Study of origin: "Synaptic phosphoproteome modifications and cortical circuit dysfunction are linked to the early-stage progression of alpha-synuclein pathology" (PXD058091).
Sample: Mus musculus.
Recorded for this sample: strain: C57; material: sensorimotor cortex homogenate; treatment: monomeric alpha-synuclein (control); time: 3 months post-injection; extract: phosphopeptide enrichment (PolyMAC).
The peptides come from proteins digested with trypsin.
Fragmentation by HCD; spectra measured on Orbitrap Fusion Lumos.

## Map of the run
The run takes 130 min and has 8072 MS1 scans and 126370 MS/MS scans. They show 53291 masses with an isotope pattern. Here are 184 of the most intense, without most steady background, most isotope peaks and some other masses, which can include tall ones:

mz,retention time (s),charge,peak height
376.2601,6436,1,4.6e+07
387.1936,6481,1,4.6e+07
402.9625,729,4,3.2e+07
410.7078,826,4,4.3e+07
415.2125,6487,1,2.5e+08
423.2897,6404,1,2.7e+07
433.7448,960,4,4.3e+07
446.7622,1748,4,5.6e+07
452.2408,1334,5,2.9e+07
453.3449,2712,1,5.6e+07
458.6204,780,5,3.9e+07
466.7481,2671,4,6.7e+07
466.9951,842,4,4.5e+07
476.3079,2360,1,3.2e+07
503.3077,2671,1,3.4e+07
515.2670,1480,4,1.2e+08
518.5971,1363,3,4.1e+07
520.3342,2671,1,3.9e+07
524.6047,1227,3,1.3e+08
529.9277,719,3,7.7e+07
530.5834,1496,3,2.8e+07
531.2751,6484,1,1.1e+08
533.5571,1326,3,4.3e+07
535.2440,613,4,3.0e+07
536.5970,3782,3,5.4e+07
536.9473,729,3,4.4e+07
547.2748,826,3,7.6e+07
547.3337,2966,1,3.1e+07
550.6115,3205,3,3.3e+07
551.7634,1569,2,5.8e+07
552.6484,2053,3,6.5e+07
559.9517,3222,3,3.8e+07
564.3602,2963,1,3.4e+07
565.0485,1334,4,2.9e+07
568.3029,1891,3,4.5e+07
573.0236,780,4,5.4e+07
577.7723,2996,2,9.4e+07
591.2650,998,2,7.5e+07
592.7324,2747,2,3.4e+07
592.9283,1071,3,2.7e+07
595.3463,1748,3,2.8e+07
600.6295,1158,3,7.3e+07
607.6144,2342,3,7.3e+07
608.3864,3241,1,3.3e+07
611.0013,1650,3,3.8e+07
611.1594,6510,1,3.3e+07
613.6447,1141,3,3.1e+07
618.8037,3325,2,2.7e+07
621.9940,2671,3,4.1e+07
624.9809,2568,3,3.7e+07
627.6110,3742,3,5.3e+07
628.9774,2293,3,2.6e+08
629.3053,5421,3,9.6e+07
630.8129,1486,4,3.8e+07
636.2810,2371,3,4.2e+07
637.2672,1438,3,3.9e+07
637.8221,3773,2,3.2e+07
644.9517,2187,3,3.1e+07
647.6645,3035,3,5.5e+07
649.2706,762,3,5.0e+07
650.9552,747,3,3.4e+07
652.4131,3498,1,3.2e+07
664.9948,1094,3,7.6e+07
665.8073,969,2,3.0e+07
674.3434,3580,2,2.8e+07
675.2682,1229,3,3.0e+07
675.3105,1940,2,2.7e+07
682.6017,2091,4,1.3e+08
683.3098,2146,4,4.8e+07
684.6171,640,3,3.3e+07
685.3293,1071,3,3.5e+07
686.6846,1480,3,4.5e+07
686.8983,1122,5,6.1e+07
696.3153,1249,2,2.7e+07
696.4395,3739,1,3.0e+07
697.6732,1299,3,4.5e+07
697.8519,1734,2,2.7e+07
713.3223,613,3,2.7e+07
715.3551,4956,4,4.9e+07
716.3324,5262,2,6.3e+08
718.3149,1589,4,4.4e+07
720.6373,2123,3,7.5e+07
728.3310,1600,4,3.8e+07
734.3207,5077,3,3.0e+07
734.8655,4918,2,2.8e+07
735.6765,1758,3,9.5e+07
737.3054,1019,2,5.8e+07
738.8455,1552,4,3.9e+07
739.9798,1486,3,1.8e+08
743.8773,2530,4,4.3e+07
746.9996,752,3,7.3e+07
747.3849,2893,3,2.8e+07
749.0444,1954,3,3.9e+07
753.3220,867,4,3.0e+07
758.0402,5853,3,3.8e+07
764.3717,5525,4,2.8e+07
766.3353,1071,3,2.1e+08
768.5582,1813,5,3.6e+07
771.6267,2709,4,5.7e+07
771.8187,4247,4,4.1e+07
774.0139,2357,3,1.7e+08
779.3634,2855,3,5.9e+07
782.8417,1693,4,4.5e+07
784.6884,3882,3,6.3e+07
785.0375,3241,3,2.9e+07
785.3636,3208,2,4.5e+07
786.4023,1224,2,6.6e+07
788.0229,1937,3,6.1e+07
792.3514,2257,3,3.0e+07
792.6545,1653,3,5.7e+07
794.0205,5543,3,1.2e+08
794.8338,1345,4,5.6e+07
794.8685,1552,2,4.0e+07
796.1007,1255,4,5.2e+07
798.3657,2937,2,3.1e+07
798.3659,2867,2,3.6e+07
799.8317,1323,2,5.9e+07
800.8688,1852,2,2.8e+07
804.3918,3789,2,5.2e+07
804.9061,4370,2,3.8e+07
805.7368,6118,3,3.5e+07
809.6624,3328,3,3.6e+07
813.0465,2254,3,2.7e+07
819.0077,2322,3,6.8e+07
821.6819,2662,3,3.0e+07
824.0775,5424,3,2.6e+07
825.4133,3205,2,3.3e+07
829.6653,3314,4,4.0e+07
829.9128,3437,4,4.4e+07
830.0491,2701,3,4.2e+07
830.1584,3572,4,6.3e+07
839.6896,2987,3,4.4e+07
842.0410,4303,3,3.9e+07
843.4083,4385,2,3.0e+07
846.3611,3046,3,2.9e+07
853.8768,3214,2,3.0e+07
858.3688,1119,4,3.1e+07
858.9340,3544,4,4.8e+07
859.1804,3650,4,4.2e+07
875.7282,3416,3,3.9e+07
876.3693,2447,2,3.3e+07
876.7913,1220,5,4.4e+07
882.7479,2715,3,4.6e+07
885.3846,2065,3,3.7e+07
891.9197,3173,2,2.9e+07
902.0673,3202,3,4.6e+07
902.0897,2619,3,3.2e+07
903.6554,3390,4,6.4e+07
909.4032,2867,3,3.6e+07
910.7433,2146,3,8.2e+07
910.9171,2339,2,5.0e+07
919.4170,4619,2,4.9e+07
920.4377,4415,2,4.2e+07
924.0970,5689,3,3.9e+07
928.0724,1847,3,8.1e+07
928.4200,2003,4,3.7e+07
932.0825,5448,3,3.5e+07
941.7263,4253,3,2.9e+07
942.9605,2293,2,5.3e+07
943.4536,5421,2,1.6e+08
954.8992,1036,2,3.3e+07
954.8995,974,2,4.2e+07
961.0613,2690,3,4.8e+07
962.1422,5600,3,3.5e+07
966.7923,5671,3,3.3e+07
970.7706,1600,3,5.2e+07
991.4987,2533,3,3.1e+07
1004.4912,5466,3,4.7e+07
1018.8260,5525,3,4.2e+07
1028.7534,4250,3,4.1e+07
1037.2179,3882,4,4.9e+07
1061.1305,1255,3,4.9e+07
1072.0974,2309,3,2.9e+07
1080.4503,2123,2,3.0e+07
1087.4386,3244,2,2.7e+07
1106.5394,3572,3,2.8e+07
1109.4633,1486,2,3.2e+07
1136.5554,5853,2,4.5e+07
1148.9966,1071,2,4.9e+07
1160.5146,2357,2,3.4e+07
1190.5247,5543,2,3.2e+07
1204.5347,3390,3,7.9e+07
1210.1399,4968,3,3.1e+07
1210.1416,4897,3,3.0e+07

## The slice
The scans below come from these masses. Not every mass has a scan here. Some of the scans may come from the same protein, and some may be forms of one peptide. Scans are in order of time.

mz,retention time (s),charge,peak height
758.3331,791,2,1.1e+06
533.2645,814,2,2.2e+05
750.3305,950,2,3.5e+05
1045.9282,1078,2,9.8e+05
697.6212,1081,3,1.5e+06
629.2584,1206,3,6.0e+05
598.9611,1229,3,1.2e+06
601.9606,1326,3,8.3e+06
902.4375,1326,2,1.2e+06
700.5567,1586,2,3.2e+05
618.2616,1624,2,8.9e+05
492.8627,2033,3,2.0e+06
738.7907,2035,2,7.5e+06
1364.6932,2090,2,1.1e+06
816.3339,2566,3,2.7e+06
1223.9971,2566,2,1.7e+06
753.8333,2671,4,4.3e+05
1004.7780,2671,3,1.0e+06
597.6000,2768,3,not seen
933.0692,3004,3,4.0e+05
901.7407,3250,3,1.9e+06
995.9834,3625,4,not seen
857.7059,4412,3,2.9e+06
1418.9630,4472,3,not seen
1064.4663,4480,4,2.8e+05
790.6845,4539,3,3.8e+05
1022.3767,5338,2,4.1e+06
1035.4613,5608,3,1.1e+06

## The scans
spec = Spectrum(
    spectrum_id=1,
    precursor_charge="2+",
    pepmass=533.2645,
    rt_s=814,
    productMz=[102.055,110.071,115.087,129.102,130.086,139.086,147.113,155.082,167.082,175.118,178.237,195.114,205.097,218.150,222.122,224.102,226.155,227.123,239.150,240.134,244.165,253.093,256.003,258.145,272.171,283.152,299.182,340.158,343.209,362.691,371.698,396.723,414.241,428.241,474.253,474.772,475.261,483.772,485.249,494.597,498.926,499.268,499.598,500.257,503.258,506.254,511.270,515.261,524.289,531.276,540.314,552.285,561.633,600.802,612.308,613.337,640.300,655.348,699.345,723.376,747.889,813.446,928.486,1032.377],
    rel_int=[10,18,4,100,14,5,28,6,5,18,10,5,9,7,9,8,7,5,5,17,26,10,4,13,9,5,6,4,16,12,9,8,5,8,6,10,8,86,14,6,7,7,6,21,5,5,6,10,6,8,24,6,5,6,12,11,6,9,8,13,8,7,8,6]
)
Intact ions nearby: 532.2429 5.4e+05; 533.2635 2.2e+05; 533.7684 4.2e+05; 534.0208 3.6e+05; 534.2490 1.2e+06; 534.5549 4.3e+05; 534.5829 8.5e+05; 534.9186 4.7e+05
Sequences that fit: unassigned

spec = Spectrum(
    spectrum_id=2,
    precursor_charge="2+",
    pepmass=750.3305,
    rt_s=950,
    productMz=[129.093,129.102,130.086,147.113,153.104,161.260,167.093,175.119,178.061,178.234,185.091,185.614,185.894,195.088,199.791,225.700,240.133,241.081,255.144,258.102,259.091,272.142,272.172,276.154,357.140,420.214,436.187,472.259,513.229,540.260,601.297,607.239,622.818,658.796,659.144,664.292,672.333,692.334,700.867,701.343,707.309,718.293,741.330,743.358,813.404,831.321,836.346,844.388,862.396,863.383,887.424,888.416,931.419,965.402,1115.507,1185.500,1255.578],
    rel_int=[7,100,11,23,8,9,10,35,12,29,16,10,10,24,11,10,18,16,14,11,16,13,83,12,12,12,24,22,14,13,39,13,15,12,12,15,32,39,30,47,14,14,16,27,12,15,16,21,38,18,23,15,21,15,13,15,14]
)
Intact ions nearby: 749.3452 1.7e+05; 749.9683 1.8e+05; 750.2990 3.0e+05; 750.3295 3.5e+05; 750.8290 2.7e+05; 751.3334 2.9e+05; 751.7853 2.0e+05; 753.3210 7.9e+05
Sequences that fit:
#1 KSAPSS(ph)PTLDC(cam)EK	85%
#2 KSAPS(ph)SPTLDC(cam)EK	15%
These differ only in where the modification sits.
Source protein: Nuclear distribution protein nudE-like 1 (Ndel1, Q9ERR1)
Identified fragments under the best match:
y1: 147.11
y2: 276.15
y3: 436.19
y5: 664.29
y7: 862.40
y10++: 607.24
b8: 836.35
y1-H2O: 129.10
y1-NH3: 130.09
y7-H2O: 844.39
y10-H3PO4: 1115.51
b7-NH3: 718.29
b9-H2O: 931.42
b12-H3PO4: 1255.58
p-H3PO4++: 701.34
p-H2O++: 741.33

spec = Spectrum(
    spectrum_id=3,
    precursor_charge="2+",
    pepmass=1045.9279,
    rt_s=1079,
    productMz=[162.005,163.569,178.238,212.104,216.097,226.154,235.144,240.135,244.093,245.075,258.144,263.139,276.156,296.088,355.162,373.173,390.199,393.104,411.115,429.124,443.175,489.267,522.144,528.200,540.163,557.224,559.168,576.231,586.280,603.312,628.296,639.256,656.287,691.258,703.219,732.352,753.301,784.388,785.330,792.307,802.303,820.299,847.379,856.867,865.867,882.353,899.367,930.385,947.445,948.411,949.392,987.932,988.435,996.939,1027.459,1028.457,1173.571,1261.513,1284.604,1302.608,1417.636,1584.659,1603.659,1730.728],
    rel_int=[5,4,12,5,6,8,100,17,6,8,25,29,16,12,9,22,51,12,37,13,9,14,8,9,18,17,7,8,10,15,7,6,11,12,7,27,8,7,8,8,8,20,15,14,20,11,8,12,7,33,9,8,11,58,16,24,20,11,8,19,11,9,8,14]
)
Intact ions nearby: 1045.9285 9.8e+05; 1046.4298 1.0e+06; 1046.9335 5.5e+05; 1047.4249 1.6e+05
Sequences that fit:
#1 YVES(ph)DDEKPTDENVNEK	99%
Source protein: Transcriptional regulator ATRX (Atrx, Q61687)
Identified fragments:
y2: 276.16
y3: 390.20
y4: 489.27
y5: 603.31
y6: 732.35
y7: 847.38
y10: 1173.57
y11: 1302.61
y12: 1417.64
b2: 263.14
y2-H2O: 258.14
y3-NH3: 373.17
y5-NH3: 586.28
y9-H2O: 1027.46
y9-NH3: 1028.46
y11-H2O: 1284.60
y15-H3PO4: 1730.73
y15-H3PO4++: 865.87
b5-H3PO4: 576.23
b6-H3PO4: 691.26
b7-H3PO4: 820.30
b11-H3PO4: 1261.51
b14-H3PO4: 1603.66
a2: 235.14
p-H3PO4++: 996.94
EN-CO internal: 216.10
KP internal: 226.15
EN internal: 244.09
DE internal: 245.08
PTDE internal: 443.18
PTDEN internal: 557.22
PTDENV internal: 656.29

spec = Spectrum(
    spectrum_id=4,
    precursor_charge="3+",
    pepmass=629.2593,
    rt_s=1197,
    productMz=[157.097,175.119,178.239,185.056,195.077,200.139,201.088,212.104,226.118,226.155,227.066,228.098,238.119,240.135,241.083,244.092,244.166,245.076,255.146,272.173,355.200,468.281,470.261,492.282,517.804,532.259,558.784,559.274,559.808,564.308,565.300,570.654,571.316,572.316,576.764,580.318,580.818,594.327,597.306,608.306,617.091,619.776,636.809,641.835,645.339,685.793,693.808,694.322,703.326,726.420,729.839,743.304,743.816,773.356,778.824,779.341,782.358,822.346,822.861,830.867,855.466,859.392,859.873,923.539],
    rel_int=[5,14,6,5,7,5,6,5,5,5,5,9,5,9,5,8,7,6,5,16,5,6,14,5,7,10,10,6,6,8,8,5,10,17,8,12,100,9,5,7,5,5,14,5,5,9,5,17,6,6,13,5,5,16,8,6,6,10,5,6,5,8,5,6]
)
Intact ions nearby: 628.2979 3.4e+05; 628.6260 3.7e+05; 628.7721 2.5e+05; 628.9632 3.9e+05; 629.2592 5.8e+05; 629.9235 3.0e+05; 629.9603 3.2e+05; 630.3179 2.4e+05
Sequences that fit:
#1 AGDSADMSPC(cam)RS(ph)PTTPR	50%
#2 AGDSADMS(ph)PC(cam)RSPTTPR	35%
These differ only in where the modification sits.
Source protein: Ras-specific guanine nucleotide-releasing factor 2 (Rasgrf2, P70392)
Identified fragments under the best match:
y1: 175.12
y2: 272.17
y5: 571.32
y10++: 619.78
b3: 244.09
y2-NH3: 255.15
y12-H3PO4++: 693.81

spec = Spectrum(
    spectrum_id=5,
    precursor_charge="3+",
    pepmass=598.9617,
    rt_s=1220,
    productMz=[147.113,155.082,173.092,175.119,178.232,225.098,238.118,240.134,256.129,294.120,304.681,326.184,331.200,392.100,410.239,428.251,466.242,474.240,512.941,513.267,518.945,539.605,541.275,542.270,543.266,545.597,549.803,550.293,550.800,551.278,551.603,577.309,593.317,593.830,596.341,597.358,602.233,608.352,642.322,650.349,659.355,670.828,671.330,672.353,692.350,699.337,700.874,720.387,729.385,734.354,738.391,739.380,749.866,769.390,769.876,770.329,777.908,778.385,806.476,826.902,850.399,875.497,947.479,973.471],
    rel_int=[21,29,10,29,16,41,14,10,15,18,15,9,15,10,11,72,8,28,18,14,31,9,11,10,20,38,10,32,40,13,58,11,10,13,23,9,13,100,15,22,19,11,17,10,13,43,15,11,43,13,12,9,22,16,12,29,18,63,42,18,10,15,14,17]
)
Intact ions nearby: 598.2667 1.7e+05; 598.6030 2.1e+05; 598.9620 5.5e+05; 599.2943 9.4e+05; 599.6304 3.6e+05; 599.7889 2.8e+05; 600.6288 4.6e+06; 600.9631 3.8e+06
Sequences that fit:
#1 AAPGTGGPTPGRS(ph)PPAPAR	95%
Source protein: OTU domain-containing protein 7A (Otud7a, Q8R554)
Identified fragments:
y1: 175.12
y6: 608.35
y6++: 304.68
y10++: 543.27
y12++: 642.32
y13++: 670.83
y14++: 699.34
y15++: 749.87
y16++: 778.39
y17++: 826.90
y17+++: 551.60
b3: 240.13
y3-NH3: 326.18
y14-H3PO4++: 650.35
y15-H3PO4++: 700.87
y16-H3PO4++: 729.39
y17-H3PO4++: 777.91
PGT-H2O internal: 238.12
PGT internal: 256.13
y13++ 13C: 671.33

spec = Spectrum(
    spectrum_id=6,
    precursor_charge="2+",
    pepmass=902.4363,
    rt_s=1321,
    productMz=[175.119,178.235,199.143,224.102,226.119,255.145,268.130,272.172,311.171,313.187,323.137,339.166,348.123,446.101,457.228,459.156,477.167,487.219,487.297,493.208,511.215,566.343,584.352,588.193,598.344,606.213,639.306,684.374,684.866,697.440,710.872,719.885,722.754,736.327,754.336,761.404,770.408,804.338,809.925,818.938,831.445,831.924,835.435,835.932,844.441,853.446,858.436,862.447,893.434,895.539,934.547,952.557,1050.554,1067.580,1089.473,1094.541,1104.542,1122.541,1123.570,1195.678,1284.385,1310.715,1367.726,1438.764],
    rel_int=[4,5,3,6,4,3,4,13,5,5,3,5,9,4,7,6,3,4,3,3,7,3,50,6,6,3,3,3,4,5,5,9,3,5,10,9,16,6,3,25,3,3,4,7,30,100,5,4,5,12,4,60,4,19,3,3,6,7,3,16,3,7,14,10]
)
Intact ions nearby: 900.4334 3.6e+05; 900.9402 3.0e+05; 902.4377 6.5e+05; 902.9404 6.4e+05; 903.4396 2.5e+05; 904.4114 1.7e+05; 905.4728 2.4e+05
Sequences that fit:
#1 S(ph)PTAGDKDGPTLPSKPR	95%
Source protein: Sodium/potassium/calcium exchanger 2 (Slc24a2, Q8BUN9)
Identified fragments:
y1: 175.12
y2: 272.17
y4: 487.30
y5: 584.35
y6: 697.44
y8: 895.54
y9: 952.56
y10: 1067.58
y11: 1195.68
y11++: 598.34
y12: 1310.72
y13: 1367.73
y13++: 684.37
y14: 1438.76
y14++: 719.89
y15++: 770.41
y16++: 818.94
y2-NH3: 255.15
y5-H2O: 566.34
y9-H2O: 934.55
y10-NH3: 1050.55
y14-H2O++: 710.87
y15-H2O++: 761.40
y16-H2O++: 809.93
b3-H3PO4: 268.13
b4-H3PO4: 339.17
b6-H3PO4: 511.22
b7-H3PO4: 639.31
b8-H3PO4: 754.34
b12-H3PO4: 1122.54
p-H3PO4++: 853.45
p-H2O++: 893.43
PSK internal: 313.19

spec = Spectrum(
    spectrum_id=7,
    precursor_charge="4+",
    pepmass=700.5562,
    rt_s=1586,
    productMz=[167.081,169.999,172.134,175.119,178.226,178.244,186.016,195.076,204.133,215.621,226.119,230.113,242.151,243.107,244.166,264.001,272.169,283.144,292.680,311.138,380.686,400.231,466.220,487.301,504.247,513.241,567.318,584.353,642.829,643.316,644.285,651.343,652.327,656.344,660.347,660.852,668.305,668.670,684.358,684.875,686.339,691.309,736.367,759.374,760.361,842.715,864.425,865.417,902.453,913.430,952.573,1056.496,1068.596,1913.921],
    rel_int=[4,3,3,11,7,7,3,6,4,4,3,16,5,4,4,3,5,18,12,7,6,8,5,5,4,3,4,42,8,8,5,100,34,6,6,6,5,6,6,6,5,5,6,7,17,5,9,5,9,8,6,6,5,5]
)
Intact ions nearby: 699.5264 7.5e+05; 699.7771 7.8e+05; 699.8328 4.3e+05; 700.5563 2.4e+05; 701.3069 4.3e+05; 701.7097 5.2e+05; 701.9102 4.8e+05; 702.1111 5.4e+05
Relative to scan 6, the neutral mass is about 995.34 Da heavier. Recurring here: scan 6's y1, y2, y4, y5, y9 and y13++.
Sequences that fit:
#1 TQNSC(cam)M(ox)EES(ph)PTAGDKDGPTLPSKPR	65%
#2 TQNS(ph)C(cam)M(ox)EESPTAGDKDGPTLPSKPR	15%
#3 TQNSC(cam)M(ox)EESPT(ph)AGDKDGPTLPSKPR	5%
These differ only in where the modification sits.
Source protein: a variant or close relative of Sodium/potassium/calcium exchanger 2 (Slc24a2, Q8BUN9)
Identified fragments under the best match:
y1: 175.12
y2: 272.17
y4: 487.30
y5: 584.35
y5++: 292.68
y9: 952.57
y13++: 684.36
y17++: 902.45
b2: 230.11
y5-NH3: 567.32

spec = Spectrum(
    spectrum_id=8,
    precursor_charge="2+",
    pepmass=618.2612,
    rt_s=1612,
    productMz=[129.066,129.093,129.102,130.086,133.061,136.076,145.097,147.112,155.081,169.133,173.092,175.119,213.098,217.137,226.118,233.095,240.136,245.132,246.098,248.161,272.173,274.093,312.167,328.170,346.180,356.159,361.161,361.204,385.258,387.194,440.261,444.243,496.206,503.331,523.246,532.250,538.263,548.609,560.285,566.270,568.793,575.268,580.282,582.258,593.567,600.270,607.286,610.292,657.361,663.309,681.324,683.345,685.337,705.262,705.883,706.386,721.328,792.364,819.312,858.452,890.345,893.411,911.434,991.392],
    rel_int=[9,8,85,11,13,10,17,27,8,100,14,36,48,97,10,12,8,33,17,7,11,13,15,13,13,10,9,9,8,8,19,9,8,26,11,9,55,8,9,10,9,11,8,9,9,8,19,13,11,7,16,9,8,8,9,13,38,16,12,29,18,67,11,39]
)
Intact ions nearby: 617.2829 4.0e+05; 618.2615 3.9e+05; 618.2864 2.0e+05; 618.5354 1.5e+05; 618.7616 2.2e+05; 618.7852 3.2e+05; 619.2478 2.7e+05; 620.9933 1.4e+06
Sequences that fit:
#1 LMTANS(ph)PEVHG	99%
Source protein: Stannin (Snn, P61807)
Identified fragments:
y2: 213.10
y3: 312.17
y5: 538.26
y6: 705.26
y7: 819.31
y8: 890.35
y9: 991.39
y9++: 496.21
b2: 245.13
b3: 346.18
y6-H3PO4: 607.29
y7-H3PO4: 721.33
y7-H3PO4++: 361.16
y8-H3PO4: 792.36
y9-H3PO4: 893.41
b3-H2O: 328.17
a2: 217.14
TA-CO internal: 145.10
TA-H2O internal: 155.08
TA internal: 173.09
MT internal: 233.10

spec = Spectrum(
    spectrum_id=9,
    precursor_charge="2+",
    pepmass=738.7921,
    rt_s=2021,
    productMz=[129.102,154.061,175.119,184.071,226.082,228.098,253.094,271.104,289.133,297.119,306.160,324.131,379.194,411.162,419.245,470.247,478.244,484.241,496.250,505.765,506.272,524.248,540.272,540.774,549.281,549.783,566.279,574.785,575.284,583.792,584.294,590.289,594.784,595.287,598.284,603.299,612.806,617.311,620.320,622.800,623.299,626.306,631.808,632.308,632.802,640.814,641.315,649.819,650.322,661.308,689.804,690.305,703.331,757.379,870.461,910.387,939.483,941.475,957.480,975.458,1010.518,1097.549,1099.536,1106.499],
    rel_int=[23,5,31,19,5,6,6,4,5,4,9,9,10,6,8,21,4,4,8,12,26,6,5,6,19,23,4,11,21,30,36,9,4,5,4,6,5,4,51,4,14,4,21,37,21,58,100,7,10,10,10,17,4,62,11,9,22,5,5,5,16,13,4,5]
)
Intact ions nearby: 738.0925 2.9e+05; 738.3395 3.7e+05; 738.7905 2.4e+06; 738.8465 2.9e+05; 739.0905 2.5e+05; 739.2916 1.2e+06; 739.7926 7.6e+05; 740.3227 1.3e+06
Sequences that fit:
#1 GGS(ph)SAS(ph)LHNSLMR	98%
Source protein: Sodium/potassium/calcium exchanger 2 (Slc24a2, Q8BUN9)
Identified fragments:
y1: 175.12
y2: 306.16
y3: 419.25
y4: 506.27
y5: 620.32
y6: 757.38
y6++: 379.19
y7: 870.46
y2-NH3: 289.13
y5-NH3: 603.30
y8-H3PO4: 939.48
y8-H3PO4++: 470.25
y9-H3PO4: 1010.52
y9-H3PO4++: 505.77
y10-H3PO4: 1097.55
y10-H3PO4++: 549.28
b3-H3PO4: 184.07
b4-H3PO4: 271.10
p-H3PO4++: 689.80
y10-H3PO4++ 13C: 549.78
p-H3PO4++ 13C: 690.31

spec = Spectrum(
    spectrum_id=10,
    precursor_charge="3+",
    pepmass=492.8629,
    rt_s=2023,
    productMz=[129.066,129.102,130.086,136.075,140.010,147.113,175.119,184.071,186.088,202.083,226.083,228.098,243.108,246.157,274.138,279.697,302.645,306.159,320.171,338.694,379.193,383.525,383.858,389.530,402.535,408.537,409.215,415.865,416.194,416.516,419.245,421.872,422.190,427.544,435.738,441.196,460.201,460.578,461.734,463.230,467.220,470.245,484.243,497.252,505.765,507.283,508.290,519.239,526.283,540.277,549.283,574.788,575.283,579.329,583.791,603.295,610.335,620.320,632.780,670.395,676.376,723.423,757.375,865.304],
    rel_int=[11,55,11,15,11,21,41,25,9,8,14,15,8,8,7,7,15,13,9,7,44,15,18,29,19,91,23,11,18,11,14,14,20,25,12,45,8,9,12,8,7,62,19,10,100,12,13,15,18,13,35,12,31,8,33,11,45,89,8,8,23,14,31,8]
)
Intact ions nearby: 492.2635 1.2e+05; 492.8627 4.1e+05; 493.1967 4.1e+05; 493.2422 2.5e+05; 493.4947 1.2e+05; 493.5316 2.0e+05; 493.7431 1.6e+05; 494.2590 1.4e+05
Same neutral mass as scan 9, in a different charge state and at about the same time. The peaks in common include that scan's y1, y2, y3, y5, y6 and y6++.
Sequences that fit:
#1 GGS(ph)SAS(ph)LHNSLMR	85%
#2 GGSS(ph)AS(ph)LHNSLMR	15%
These differ only in where the modification sits.
Source protein: Sodium/potassium/calcium exchanger 2 (Slc24a2, Q8BUN9)
Identified fragments under the best match:
y1: 175.12
y2: 306.16
y3: 419.25
y5: 620.32
y6: 757.38
y6++: 379.19
y7++: 435.74
y8++: 519.24
y5-NH3: 603.30
y8-H3PO4++: 470.25
y9-H3PO4++: 505.77
y10-H3PO4++: 549.28
y11-H3PO4++: 632.78
b3-H3PO4: 184.07
p-H3PO4+++: 460.20

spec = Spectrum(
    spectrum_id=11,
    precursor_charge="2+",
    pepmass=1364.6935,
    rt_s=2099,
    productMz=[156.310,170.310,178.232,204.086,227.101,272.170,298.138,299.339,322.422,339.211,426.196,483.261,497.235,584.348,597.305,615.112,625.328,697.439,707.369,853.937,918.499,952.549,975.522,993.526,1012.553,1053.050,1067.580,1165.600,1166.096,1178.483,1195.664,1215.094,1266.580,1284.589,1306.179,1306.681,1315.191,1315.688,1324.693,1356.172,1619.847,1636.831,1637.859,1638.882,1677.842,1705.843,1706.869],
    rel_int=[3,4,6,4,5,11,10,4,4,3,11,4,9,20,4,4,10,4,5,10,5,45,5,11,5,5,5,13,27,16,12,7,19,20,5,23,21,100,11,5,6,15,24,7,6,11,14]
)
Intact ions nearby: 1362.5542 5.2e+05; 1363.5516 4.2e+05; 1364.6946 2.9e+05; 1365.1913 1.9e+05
Sequences that fit:
#1 VTVPEAQAKS(ph)PTAGDKDGPTLPSKPR at M+1	85%
Source protein: Sodium/potassium/calcium exchanger 2 (Slc24a2, Q8BUN9)
Identified fragments:
y2: 272.17
y5: 584.35
y6: 697.44
y9: 952.55
y10: 1067.58
y11: 1195.66
y16-NH3: 1619.85
y23-H3PO4++: 1165.60
b7-H2O: 707.37
b10-H3PO4: 993.53
b17-H3PO4: 1677.84
p-H3PO4++: 1315.19
PEA internal: 298.14
PEAQ internal: 426.20
PEAQA internal: 497.24
PEAQAK internal: 625.33
y23-H3PO4++ 13C: 1166.10
p-H3PO4++ 13C: 1315.69

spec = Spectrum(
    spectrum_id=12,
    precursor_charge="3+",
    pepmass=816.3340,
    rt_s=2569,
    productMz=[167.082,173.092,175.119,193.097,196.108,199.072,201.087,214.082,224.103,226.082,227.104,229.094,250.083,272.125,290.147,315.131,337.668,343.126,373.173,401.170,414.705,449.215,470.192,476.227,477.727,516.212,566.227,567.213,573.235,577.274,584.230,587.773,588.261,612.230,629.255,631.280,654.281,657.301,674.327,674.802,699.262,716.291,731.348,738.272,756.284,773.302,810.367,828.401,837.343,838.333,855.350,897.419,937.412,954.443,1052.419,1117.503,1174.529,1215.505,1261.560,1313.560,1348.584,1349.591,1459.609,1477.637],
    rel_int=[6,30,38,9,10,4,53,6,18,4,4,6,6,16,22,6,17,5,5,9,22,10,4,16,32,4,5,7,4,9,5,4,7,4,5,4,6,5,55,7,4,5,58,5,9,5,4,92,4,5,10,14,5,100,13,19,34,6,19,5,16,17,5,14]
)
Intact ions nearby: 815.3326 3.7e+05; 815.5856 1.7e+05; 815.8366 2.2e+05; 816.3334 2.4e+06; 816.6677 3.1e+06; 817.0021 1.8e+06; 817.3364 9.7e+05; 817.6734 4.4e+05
Sequences that fit:
#1 AEAENNSGVESSGYGS(ph)PGPTWDR	99%
Source protein: Isoform 2 of ATP-dependent RNA helicase A (Dhx9, O70133-2) (or a close relative)
Identified fragments:
y1: 175.12
y2: 290.15
y3: 476.23
y4: 577.27
y5: 674.33
y5++: 337.67
y6: 731.35
y7: 828.40
y7++: 414.71
y9: 1052.42
b2: 201.09
b3: 272.13
b4: 401.17
b6: 629.26
b7: 716.29
b8: 773.30
y5-NH3: 657.30
y8-H3PO4: 897.42
y8-H3PO4++: 449.22
y9-H3PO4: 954.44
y9-H3PO4++: 477.73
y10-H3PO4: 1117.50
y11-H3PO4: 1174.53
y11-H3PO4++: 587.77
y12-H3PO4: 1261.56
y12-H3PO4++: 631.28
y13-H3PO4: 1348.58
y13-H3PO4++: 674.80
y14-H3PO4: 1477.64
b6-NH3: 612.23
b7-NH3: 699.26
b8-NH3: 756.28
b9-NH3: 855.35
a2: 173.09
a4: 373.17
NN internal: 229.09
AEN internal: 315.13
y13-H3PO4 13C: 1349.59

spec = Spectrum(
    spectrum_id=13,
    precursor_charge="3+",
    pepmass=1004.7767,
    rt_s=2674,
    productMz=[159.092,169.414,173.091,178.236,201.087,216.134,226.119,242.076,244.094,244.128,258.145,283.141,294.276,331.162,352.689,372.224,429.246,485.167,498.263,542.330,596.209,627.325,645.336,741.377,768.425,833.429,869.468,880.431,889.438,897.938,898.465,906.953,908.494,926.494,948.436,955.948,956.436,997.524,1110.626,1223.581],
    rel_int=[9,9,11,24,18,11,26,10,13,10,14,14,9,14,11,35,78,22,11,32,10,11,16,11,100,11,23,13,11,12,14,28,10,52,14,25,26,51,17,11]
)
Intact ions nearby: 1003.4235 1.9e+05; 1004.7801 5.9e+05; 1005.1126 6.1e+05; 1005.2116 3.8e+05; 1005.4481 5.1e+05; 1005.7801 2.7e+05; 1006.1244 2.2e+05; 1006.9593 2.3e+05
Sequences that fit:
#1 SKDKWSTDQEDGS(ph)DQDLAGTPELGPQK	90%
#2 SKDKWS(ph)TDQEDGSDQDLAGTPELGPQK	5%
These differ only in where the modification sits.
Source protein: Protein cordon-bleu (Cobl, Q5NBX1)
Identified fragments under the best match:
y3: 372.22
y4: 429.25
y5: 542.33
y7: 768.43
y8: 869.47
y9: 926.49
y10: 997.52
y11: 1110.63
b2: 216.13
b3: 331.16
b5: 645.34
b8: 948.44
y2-NH3: 258.15
b5-H2O: 627.33
PQ internal: 226.12
DQ internal: 244.09
KD internal: 244.13
GPQ internal: 283.14
immonium W: 159.09

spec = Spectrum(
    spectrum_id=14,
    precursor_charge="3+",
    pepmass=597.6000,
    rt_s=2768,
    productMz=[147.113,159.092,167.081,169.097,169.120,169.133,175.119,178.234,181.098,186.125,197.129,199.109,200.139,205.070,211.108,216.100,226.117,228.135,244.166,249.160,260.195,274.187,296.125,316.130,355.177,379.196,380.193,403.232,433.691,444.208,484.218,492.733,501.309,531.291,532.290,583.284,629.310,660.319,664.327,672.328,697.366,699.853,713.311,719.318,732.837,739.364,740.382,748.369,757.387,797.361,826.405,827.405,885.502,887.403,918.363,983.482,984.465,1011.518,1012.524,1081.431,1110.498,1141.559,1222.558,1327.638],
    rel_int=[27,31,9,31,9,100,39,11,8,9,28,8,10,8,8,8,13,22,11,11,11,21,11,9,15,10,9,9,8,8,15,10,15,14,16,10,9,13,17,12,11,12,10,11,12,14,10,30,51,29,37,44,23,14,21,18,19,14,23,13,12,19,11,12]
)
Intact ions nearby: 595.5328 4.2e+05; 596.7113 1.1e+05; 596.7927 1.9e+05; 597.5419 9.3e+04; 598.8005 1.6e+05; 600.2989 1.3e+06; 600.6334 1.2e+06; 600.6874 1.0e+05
Sequences that fit:
#1 VQPQWS(ph)PPAGTEPC(cam)R at M+1	65%
Source protein: Cysteine--tRNA ligase, cytoplasmic (Cars1, Q9ER72), if the peptide is right
Identified fragments:
y1: 175.12
y6: 719.32
y8: 887.40
y8++: 444.21
y9: 984.47
y9++: 492.73
b2: 228.14
y9-NH3++: 484.22
y13-H3PO4++: 732.84
b2-NH3: 211.11
b10-H2O: 1110.50
a2: 200.14
immonium W: 159.09

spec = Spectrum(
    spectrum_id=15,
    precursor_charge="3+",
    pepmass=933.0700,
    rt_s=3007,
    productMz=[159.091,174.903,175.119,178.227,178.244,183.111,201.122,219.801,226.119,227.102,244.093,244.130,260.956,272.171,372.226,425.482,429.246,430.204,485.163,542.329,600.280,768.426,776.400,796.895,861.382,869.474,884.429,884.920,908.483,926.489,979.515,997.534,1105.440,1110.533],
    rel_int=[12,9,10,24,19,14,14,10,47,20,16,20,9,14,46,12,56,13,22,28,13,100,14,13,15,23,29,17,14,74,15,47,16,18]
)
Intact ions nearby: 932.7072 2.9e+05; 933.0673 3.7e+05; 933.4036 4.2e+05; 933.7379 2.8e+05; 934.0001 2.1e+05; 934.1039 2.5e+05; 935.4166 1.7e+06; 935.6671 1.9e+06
Against scan 13, this peptide measures about 215.12 Da lighter. The peaks in common include scan 13's y3, y4, y5, y7, y8, y9 and y10.
Sequences that fit:
#1 DKWSTDQEDGS(ph)DQDLAGTPELGPQK	85%
Source protein: Protein cordon-bleu (Cobl, Q5NBX1)
Identified fragments:
y3: 372.23
y4: 429.25
y5: 542.33
y7: 768.43
y8: 869.47
y9: 926.49
y10: 997.53
b2: 244.13
b3: 430.20
b7: 861.38
b9: 1105.44
y9-H2O: 908.48
y10-H2O: 979.52
b2-H2O: 226.12
b2-NH3: 227.10
b5-H2O: 600.28
DQ internal: 244.09
immonium W: 159.09

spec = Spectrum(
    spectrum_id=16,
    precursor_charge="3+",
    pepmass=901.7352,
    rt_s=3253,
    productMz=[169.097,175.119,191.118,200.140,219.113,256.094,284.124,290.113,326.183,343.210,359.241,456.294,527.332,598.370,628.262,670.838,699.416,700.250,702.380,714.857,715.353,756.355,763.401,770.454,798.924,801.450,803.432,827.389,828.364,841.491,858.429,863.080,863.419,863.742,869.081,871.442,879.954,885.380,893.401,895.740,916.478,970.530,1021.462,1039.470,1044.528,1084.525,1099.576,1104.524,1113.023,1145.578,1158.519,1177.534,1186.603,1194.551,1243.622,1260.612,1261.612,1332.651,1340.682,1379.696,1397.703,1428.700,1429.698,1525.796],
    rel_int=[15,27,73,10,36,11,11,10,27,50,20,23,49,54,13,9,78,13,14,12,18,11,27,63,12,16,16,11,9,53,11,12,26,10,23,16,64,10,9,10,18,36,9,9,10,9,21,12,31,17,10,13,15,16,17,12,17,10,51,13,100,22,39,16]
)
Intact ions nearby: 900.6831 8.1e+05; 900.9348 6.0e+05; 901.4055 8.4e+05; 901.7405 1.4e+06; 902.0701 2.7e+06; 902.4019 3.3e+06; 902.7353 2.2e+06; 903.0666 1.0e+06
Sequences that fit:
#1 EGSVS(ph)PKEDGAHPADTQDVVEDALR at M+1	75%
#2 EGS(ph)VSPKEDGAHPADTQDVVEDALR at M+1	15%
These differ only in where the modification sits.
Source protein: Thioredoxin-related transmembrane protein 4 (Tmx4, Q8C0L0)
Identified fragments under the best match:
y1: 175.12
y3: 359.24
y6: 702.38
y7: 801.45
y8: 916.48
y9: 1044.53
y10: 1145.58
y11: 1260.61
y13: 1428.70
y13++: 714.86
b3-H2O: 256.09
b11-H3PO4: 1039.47
p-NH3+++: 895.74
y13++ 13C: 715.35
y11 13C: 1261.61
y13 13C: 1429.70

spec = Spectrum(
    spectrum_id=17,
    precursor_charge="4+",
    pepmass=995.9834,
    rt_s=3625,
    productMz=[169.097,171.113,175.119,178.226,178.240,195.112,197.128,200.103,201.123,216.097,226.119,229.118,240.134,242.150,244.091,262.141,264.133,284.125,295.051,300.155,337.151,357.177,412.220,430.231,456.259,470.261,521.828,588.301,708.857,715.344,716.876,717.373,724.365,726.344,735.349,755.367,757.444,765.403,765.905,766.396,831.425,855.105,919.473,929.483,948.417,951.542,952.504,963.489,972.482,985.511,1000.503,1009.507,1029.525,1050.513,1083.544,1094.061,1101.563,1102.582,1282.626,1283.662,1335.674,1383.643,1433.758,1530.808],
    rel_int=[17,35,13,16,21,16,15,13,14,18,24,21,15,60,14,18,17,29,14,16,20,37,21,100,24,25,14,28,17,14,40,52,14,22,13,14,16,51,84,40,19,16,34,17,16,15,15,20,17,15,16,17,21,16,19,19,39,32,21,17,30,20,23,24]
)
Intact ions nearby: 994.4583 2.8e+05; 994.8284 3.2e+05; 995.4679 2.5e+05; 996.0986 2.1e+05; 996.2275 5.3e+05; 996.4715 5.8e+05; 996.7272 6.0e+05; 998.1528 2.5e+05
Sequences that fit:
#1 IGALDLTNSSSSSSPTTTTHSPAAS(ph)PPPHTAVLESAPADK	30%
#2 IGALDLTNSSSSSS(ph)PTTTTHSPAASPPPHTAVLESAPADK	15%
#3 IGALDLTNSSSSSSPTTTTHS(ph)PAASPPPHTAVLESAPADK	10%
#4 IGALDLTNS(ph)SSSSSPTTTTHSPAASPPPHTAVLESAPADK	5%
These differ only in where the modification sits.
Source protein: Ras-specific guanine nucleotide-releasing factor 2 (Rasgrf2, P70392), if the peptide is right
Identified fragments under the best match:
y2: 262.14
y4: 430.23
y6: 588.30
y9: 929.48
y13: 1335.67
y14++: 716.88
y15++: 765.40
b2: 171.11
b3: 242.15
b5: 470.26
y4-H2O: 412.22
y19-H3PO4++: 919.47
PAA internal: 240.13
PAD internal: 284.13
ALD internal: 300.16
GALD internal: 357.18
y14++ 13C: 717.37
y15++ 13C: 765.91

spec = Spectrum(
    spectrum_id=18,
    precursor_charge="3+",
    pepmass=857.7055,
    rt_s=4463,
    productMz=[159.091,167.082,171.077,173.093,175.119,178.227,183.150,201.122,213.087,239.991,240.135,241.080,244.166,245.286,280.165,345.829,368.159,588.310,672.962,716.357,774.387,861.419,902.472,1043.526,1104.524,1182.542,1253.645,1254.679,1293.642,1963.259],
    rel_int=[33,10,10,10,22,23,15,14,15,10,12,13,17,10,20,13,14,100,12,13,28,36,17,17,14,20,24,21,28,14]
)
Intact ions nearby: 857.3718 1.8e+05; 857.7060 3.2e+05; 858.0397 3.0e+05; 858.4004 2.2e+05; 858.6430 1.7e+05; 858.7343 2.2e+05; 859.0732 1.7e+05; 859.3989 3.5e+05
Sequences that fit:
#1 ATETAEEEDDQPLS(ph)LSWPTNTR at M+1	90%
Source protein: Sodium/potassium/calcium exchanger 2 (Slc24a2, Q8BUN9)
Identified fragments:
y1: 175.12
y5: 588.31
y6: 774.39
y7: 861.42
b2: 173.09
y9-H3PO4: 1043.53
LS internal: 201.12
immonium W: 159.09

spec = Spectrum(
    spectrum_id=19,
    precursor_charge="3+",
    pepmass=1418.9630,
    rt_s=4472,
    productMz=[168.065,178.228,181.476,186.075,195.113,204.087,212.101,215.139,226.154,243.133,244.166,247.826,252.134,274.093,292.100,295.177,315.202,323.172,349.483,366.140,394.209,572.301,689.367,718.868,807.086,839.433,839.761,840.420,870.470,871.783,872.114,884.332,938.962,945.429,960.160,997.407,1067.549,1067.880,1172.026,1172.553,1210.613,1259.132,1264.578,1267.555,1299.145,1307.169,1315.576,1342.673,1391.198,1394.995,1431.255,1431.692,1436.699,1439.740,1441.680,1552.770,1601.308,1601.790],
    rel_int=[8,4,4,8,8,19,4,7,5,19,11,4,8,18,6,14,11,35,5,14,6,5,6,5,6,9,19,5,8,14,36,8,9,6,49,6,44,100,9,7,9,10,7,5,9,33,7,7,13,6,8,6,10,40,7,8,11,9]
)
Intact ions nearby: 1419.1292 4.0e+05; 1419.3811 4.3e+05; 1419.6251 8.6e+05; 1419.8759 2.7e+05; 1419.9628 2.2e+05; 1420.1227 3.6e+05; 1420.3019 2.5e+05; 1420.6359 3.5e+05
Sequences that fit: unidentified

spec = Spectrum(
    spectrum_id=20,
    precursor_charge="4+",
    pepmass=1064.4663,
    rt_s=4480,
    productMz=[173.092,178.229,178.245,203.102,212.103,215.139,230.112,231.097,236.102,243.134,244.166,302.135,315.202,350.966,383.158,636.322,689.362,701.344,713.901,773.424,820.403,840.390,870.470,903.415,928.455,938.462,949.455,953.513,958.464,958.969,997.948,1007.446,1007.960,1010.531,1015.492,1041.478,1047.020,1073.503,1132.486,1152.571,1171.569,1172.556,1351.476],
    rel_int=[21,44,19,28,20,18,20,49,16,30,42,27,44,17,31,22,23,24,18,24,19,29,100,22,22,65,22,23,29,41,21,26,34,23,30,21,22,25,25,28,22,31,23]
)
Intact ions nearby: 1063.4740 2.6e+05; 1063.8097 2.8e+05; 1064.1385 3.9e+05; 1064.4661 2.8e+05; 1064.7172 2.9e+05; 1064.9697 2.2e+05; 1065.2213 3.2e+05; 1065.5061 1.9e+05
Sequences that fit:
#1 IELPNSTSTEVEMT(ph)PS(ph)SEASEPVQN(deam)GNLSHNIEAADAPK	45%
#2 IELPNSTSTEVEMT(ph)PS(ph)SEASEPVQNGN(deam)LSHNIEAADAPK	10%
Source protein: Sodium/potassium/calcium exchanger 2 (Slc24a2, Q8BUN9), if the peptide is right
Identified fragments under the best match:
y2: 244.17
y3: 315.20
y7: 701.34
y9: 928.46
y11: 1152.57
y16++: 840.39
y18++: 938.46
b2: 243.13
b11: 1171.57
y21-NH3++: 1073.50
a2: 215.14

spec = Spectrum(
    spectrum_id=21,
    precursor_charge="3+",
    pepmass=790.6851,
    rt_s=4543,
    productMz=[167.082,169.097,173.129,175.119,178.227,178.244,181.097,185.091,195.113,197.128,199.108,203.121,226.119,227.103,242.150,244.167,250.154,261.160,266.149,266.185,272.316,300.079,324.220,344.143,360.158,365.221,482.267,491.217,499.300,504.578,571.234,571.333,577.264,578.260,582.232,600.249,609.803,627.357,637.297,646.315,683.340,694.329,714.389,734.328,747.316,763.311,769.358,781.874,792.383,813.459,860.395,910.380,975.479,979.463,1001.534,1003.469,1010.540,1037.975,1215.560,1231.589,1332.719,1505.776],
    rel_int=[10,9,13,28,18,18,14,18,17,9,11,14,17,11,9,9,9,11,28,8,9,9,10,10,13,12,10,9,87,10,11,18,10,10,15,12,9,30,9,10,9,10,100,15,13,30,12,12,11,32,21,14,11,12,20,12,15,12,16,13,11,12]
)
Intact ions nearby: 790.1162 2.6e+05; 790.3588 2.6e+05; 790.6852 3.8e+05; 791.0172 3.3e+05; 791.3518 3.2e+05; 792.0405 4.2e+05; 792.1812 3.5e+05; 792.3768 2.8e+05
Sequences that fit:
#1 YS(ph)SC(cam)STIFLDDSTVSQPNLR	30%
#2 YSSC(cam)S(ph)TIFLDDSTVSQPNLR	25%
#3 YSS(ph)C(cam)STIFLDDSTVSQPNLR	20%
#4 YSSC(cam)ST(ph)IFLDDSTVSQPNLR	15%
These differ only in where the modification sits.
Source protein: Cyclin-Y-like protein 1 (Ccnyl1, D3YUJ3)
Identified fragments under the best match:
y1: 175.12
y4: 499.30
y4++: 250.15
y5: 627.36
y6: 714.39
y7: 813.46
y9: 1001.53
y11: 1231.59
y4-NH3: 482.27
LDD internal: 344.14
FLDD internal: 491.22

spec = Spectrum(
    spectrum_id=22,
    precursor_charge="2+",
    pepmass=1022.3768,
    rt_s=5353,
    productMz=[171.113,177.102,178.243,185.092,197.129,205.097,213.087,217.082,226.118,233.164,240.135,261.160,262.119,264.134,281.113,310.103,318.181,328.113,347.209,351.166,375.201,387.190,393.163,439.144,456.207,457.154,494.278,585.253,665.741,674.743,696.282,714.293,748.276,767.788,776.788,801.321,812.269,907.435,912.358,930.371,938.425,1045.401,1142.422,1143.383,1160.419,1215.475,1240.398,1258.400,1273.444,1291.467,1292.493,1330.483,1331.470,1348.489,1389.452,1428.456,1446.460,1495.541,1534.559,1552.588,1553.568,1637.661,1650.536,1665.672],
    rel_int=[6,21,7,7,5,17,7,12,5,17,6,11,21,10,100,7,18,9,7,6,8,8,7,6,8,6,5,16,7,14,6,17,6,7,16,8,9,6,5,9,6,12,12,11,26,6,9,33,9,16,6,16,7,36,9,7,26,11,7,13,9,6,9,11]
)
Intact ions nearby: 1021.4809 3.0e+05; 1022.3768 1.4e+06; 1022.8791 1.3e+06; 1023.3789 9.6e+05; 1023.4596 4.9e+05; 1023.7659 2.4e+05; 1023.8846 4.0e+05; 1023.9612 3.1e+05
Sequences that fit:
#1 KEES(ph)EESEDDMGFGLFD	98%
Source protein: Large ribosomal subunit protein P1 (Rplp1, P47955)
Identified fragments:
y2: 281.11
b3: 387.19
b6: 812.27
b9: 1143.38
b10: 1258.40
b11: 1389.45
b12: 1446.46
b14: 1650.54
b2-H2O: 240.14
b4-H3PO4: 456.21
b5-H3PO4: 585.25
b6-H3PO4: 714.29
b7-H3PO4: 801.32
b8-H3PO4: 930.37
b9-H3PO4: 1045.40
b10-H3PO4: 1160.42
b10-H2O: 1240.40
b11-H3PO4: 1291.47
b12-H3PO4: 1348.49
b12-H2O: 1428.46
b12-H3PO4++: 674.74
b13-H3PO4: 1495.54
b13-H3PO4++: 748.28
b14-H3PO4: 1552.59
b14-H3PO4++: 776.79
b15-H3PO4: 1665.67
GL internal: 171.11
GF-CO internal: 177.10
GF internal: 205.10
ES internal: 217.08
LF-CO internal: 233.16
LF internal: 261.16
GFG internal: 262.12
FGL internal: 318.18
GFGL internal: 375.20

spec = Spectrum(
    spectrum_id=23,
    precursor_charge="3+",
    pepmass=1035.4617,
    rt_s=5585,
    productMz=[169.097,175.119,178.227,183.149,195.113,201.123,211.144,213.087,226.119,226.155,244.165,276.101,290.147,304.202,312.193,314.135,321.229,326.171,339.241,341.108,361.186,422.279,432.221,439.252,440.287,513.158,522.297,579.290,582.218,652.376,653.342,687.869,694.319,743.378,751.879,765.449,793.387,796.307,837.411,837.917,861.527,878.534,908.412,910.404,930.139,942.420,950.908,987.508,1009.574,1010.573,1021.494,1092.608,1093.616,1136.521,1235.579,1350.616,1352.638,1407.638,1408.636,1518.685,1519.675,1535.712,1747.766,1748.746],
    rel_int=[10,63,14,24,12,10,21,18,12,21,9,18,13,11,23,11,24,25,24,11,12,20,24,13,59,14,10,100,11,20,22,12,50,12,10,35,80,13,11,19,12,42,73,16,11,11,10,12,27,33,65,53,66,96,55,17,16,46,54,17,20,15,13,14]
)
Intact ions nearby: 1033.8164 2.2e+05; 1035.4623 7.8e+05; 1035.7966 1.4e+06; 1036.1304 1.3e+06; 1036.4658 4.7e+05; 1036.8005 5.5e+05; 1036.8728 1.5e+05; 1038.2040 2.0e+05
Sequences that fit:
#1 KPITPDLLMT(ph)PS(ph)DQGDVDLDVDFAADR	99%
Source protein: Sodium-dependent proline transporter (Slc6a7, Q6PGE7)
Identified fragments:
y1: 175.12
y2: 290.15
y3: 361.19
y4: 432.22
y5: 579.29
y6: 694.32
y7: 793.39
y8: 908.41
y9: 1021.49
y10: 1136.52
y11: 1235.58
y12: 1350.62
y13: 1407.64
y14: 1535.71
b2: 226.16
b3: 339.24
b4: 440.29
b6: 652.38
b7: 765.45
b8: 878.53
b9: 1009.57
y14-NH3: 1518.69
b3-H2O: 321.23
b4-H2O: 422.28
b10-H3PO4: 1092.61
PI-CO internal: 183.15
PI internal: 211.14
PD internal: 213.09
PIT internal: 312.19
TPD internal: 314.14
PDL internal: 326.17
PDLL internal: 439.25
b9 13C: 1010.57
b10-H3PO4 13C: 1093.62
y13 13C: 1408.64
y14-NH3 13C: 1519.68

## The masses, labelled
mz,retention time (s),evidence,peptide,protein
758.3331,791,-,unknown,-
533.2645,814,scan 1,unknown,-
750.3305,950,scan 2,KSAPSS(ph)PTLDC(cam)EK (site uncertain),Ndel1
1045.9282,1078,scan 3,YVES(ph)DDEKPTDENVNEK,Atrx
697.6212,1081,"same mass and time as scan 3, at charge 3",YVES(ph)DDEKPTDENVNEK,Atrx
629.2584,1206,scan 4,AGDSADMSPC(cam)RS(ph)PTTPR (site uncertain),Rasgrf2
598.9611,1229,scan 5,AAPGTGGPTPGRS(ph)PPAPAR,Otud7a
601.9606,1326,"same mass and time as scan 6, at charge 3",S(ph)PTAGDKDGPTLPSKPR,Slc24a2
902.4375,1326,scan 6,S(ph)PTAGDKDGPTLPSKPR,Slc24a2
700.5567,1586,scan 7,TQNSC(cam)M(ox)EES(ph)PTAGDKDGPTLPSKPR (site uncertain),a variant or close relative of Slc24a2
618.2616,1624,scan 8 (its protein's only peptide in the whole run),LMTANS(ph)PEVHG,Snn (rests on one peptide)
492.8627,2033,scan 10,GGS(ph)SAS(ph)LHNSLMR (site uncertain),Slc24a2
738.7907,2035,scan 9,GGS(ph)SAS(ph)LHNSLMR,Slc24a2
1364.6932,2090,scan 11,VTVPEAQAKS(ph)PTAGDKDGPTLPSKPR at M+1,Slc24a2
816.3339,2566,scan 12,AEAENNSGVESSGYGS(ph)PGPTWDR,Dhx9 (or a close relative)
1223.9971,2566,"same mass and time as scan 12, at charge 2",AEAENNSGVESSGYGS(ph)PGPTWDR,Dhx9 (or a close relative)
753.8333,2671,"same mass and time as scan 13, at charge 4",SKDKWSTDQEDGS(ph)DQDLAGTPELGPQK (site uncertain),Cobl
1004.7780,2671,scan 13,SKDKWSTDQEDGS(ph)DQDLAGTPELGPQK (site uncertain),Cobl
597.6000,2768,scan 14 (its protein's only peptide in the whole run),VQPQWS(ph)PPAGTEPC(cam)R at M+1 (uncertain),"Cars1, if the peptide is right (rests on one peptide)"
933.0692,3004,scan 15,DKWSTDQEDGS(ph)DQDLAGTPELGPQK,Cobl
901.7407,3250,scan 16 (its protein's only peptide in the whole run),EGSVS(ph)PKEDGAHPADTQDVVEDALR at M+1 (site uncertain),Tmx4 (rests on one peptide)
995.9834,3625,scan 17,IGALDLTNSSSSSSPTTTTHSPAAS(ph)PPPHTAVLESAPADK (only a guess),"Rasgrf2, if the peptide is right"
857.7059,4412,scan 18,ATETAEEEDDQPLS(ph)LSWPTNTR at M+1,Slc24a2
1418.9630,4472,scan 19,unknown,-
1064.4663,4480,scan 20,IELPNSTSTEVEMT(ph)PS(ph)SEASEPVQN(deam)GNLSHNIEAADAPK (only a guess),"Slc24a2, if the peptide is right"
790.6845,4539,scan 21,YS(ph)SC(cam)STIFLDDSTVSQPNLR (site uncertain),Ccnyl1
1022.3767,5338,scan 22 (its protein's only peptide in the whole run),KEES(ph)EESEDDMGFGLFD,Rplp1 (rests on one peptide)
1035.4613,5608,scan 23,KPITPDLLMT(ph)PS(ph)DQGDVDLDVDFAADR,Slc6a7

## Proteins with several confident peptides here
- Scans 6, 7, 9, 10, 11 and 18: 5 peptides of Sodium/potassium/calcium exchanger 2 (Slc24a2, Q8BUN9) or of its close relatives. Scan 20 may belong here too.
- Scans 13 and 15: 2 peptides of Protein cordon-bleu (Cobl, Q5NBX1). These scans cover residues 503-529 of its 1337 residues.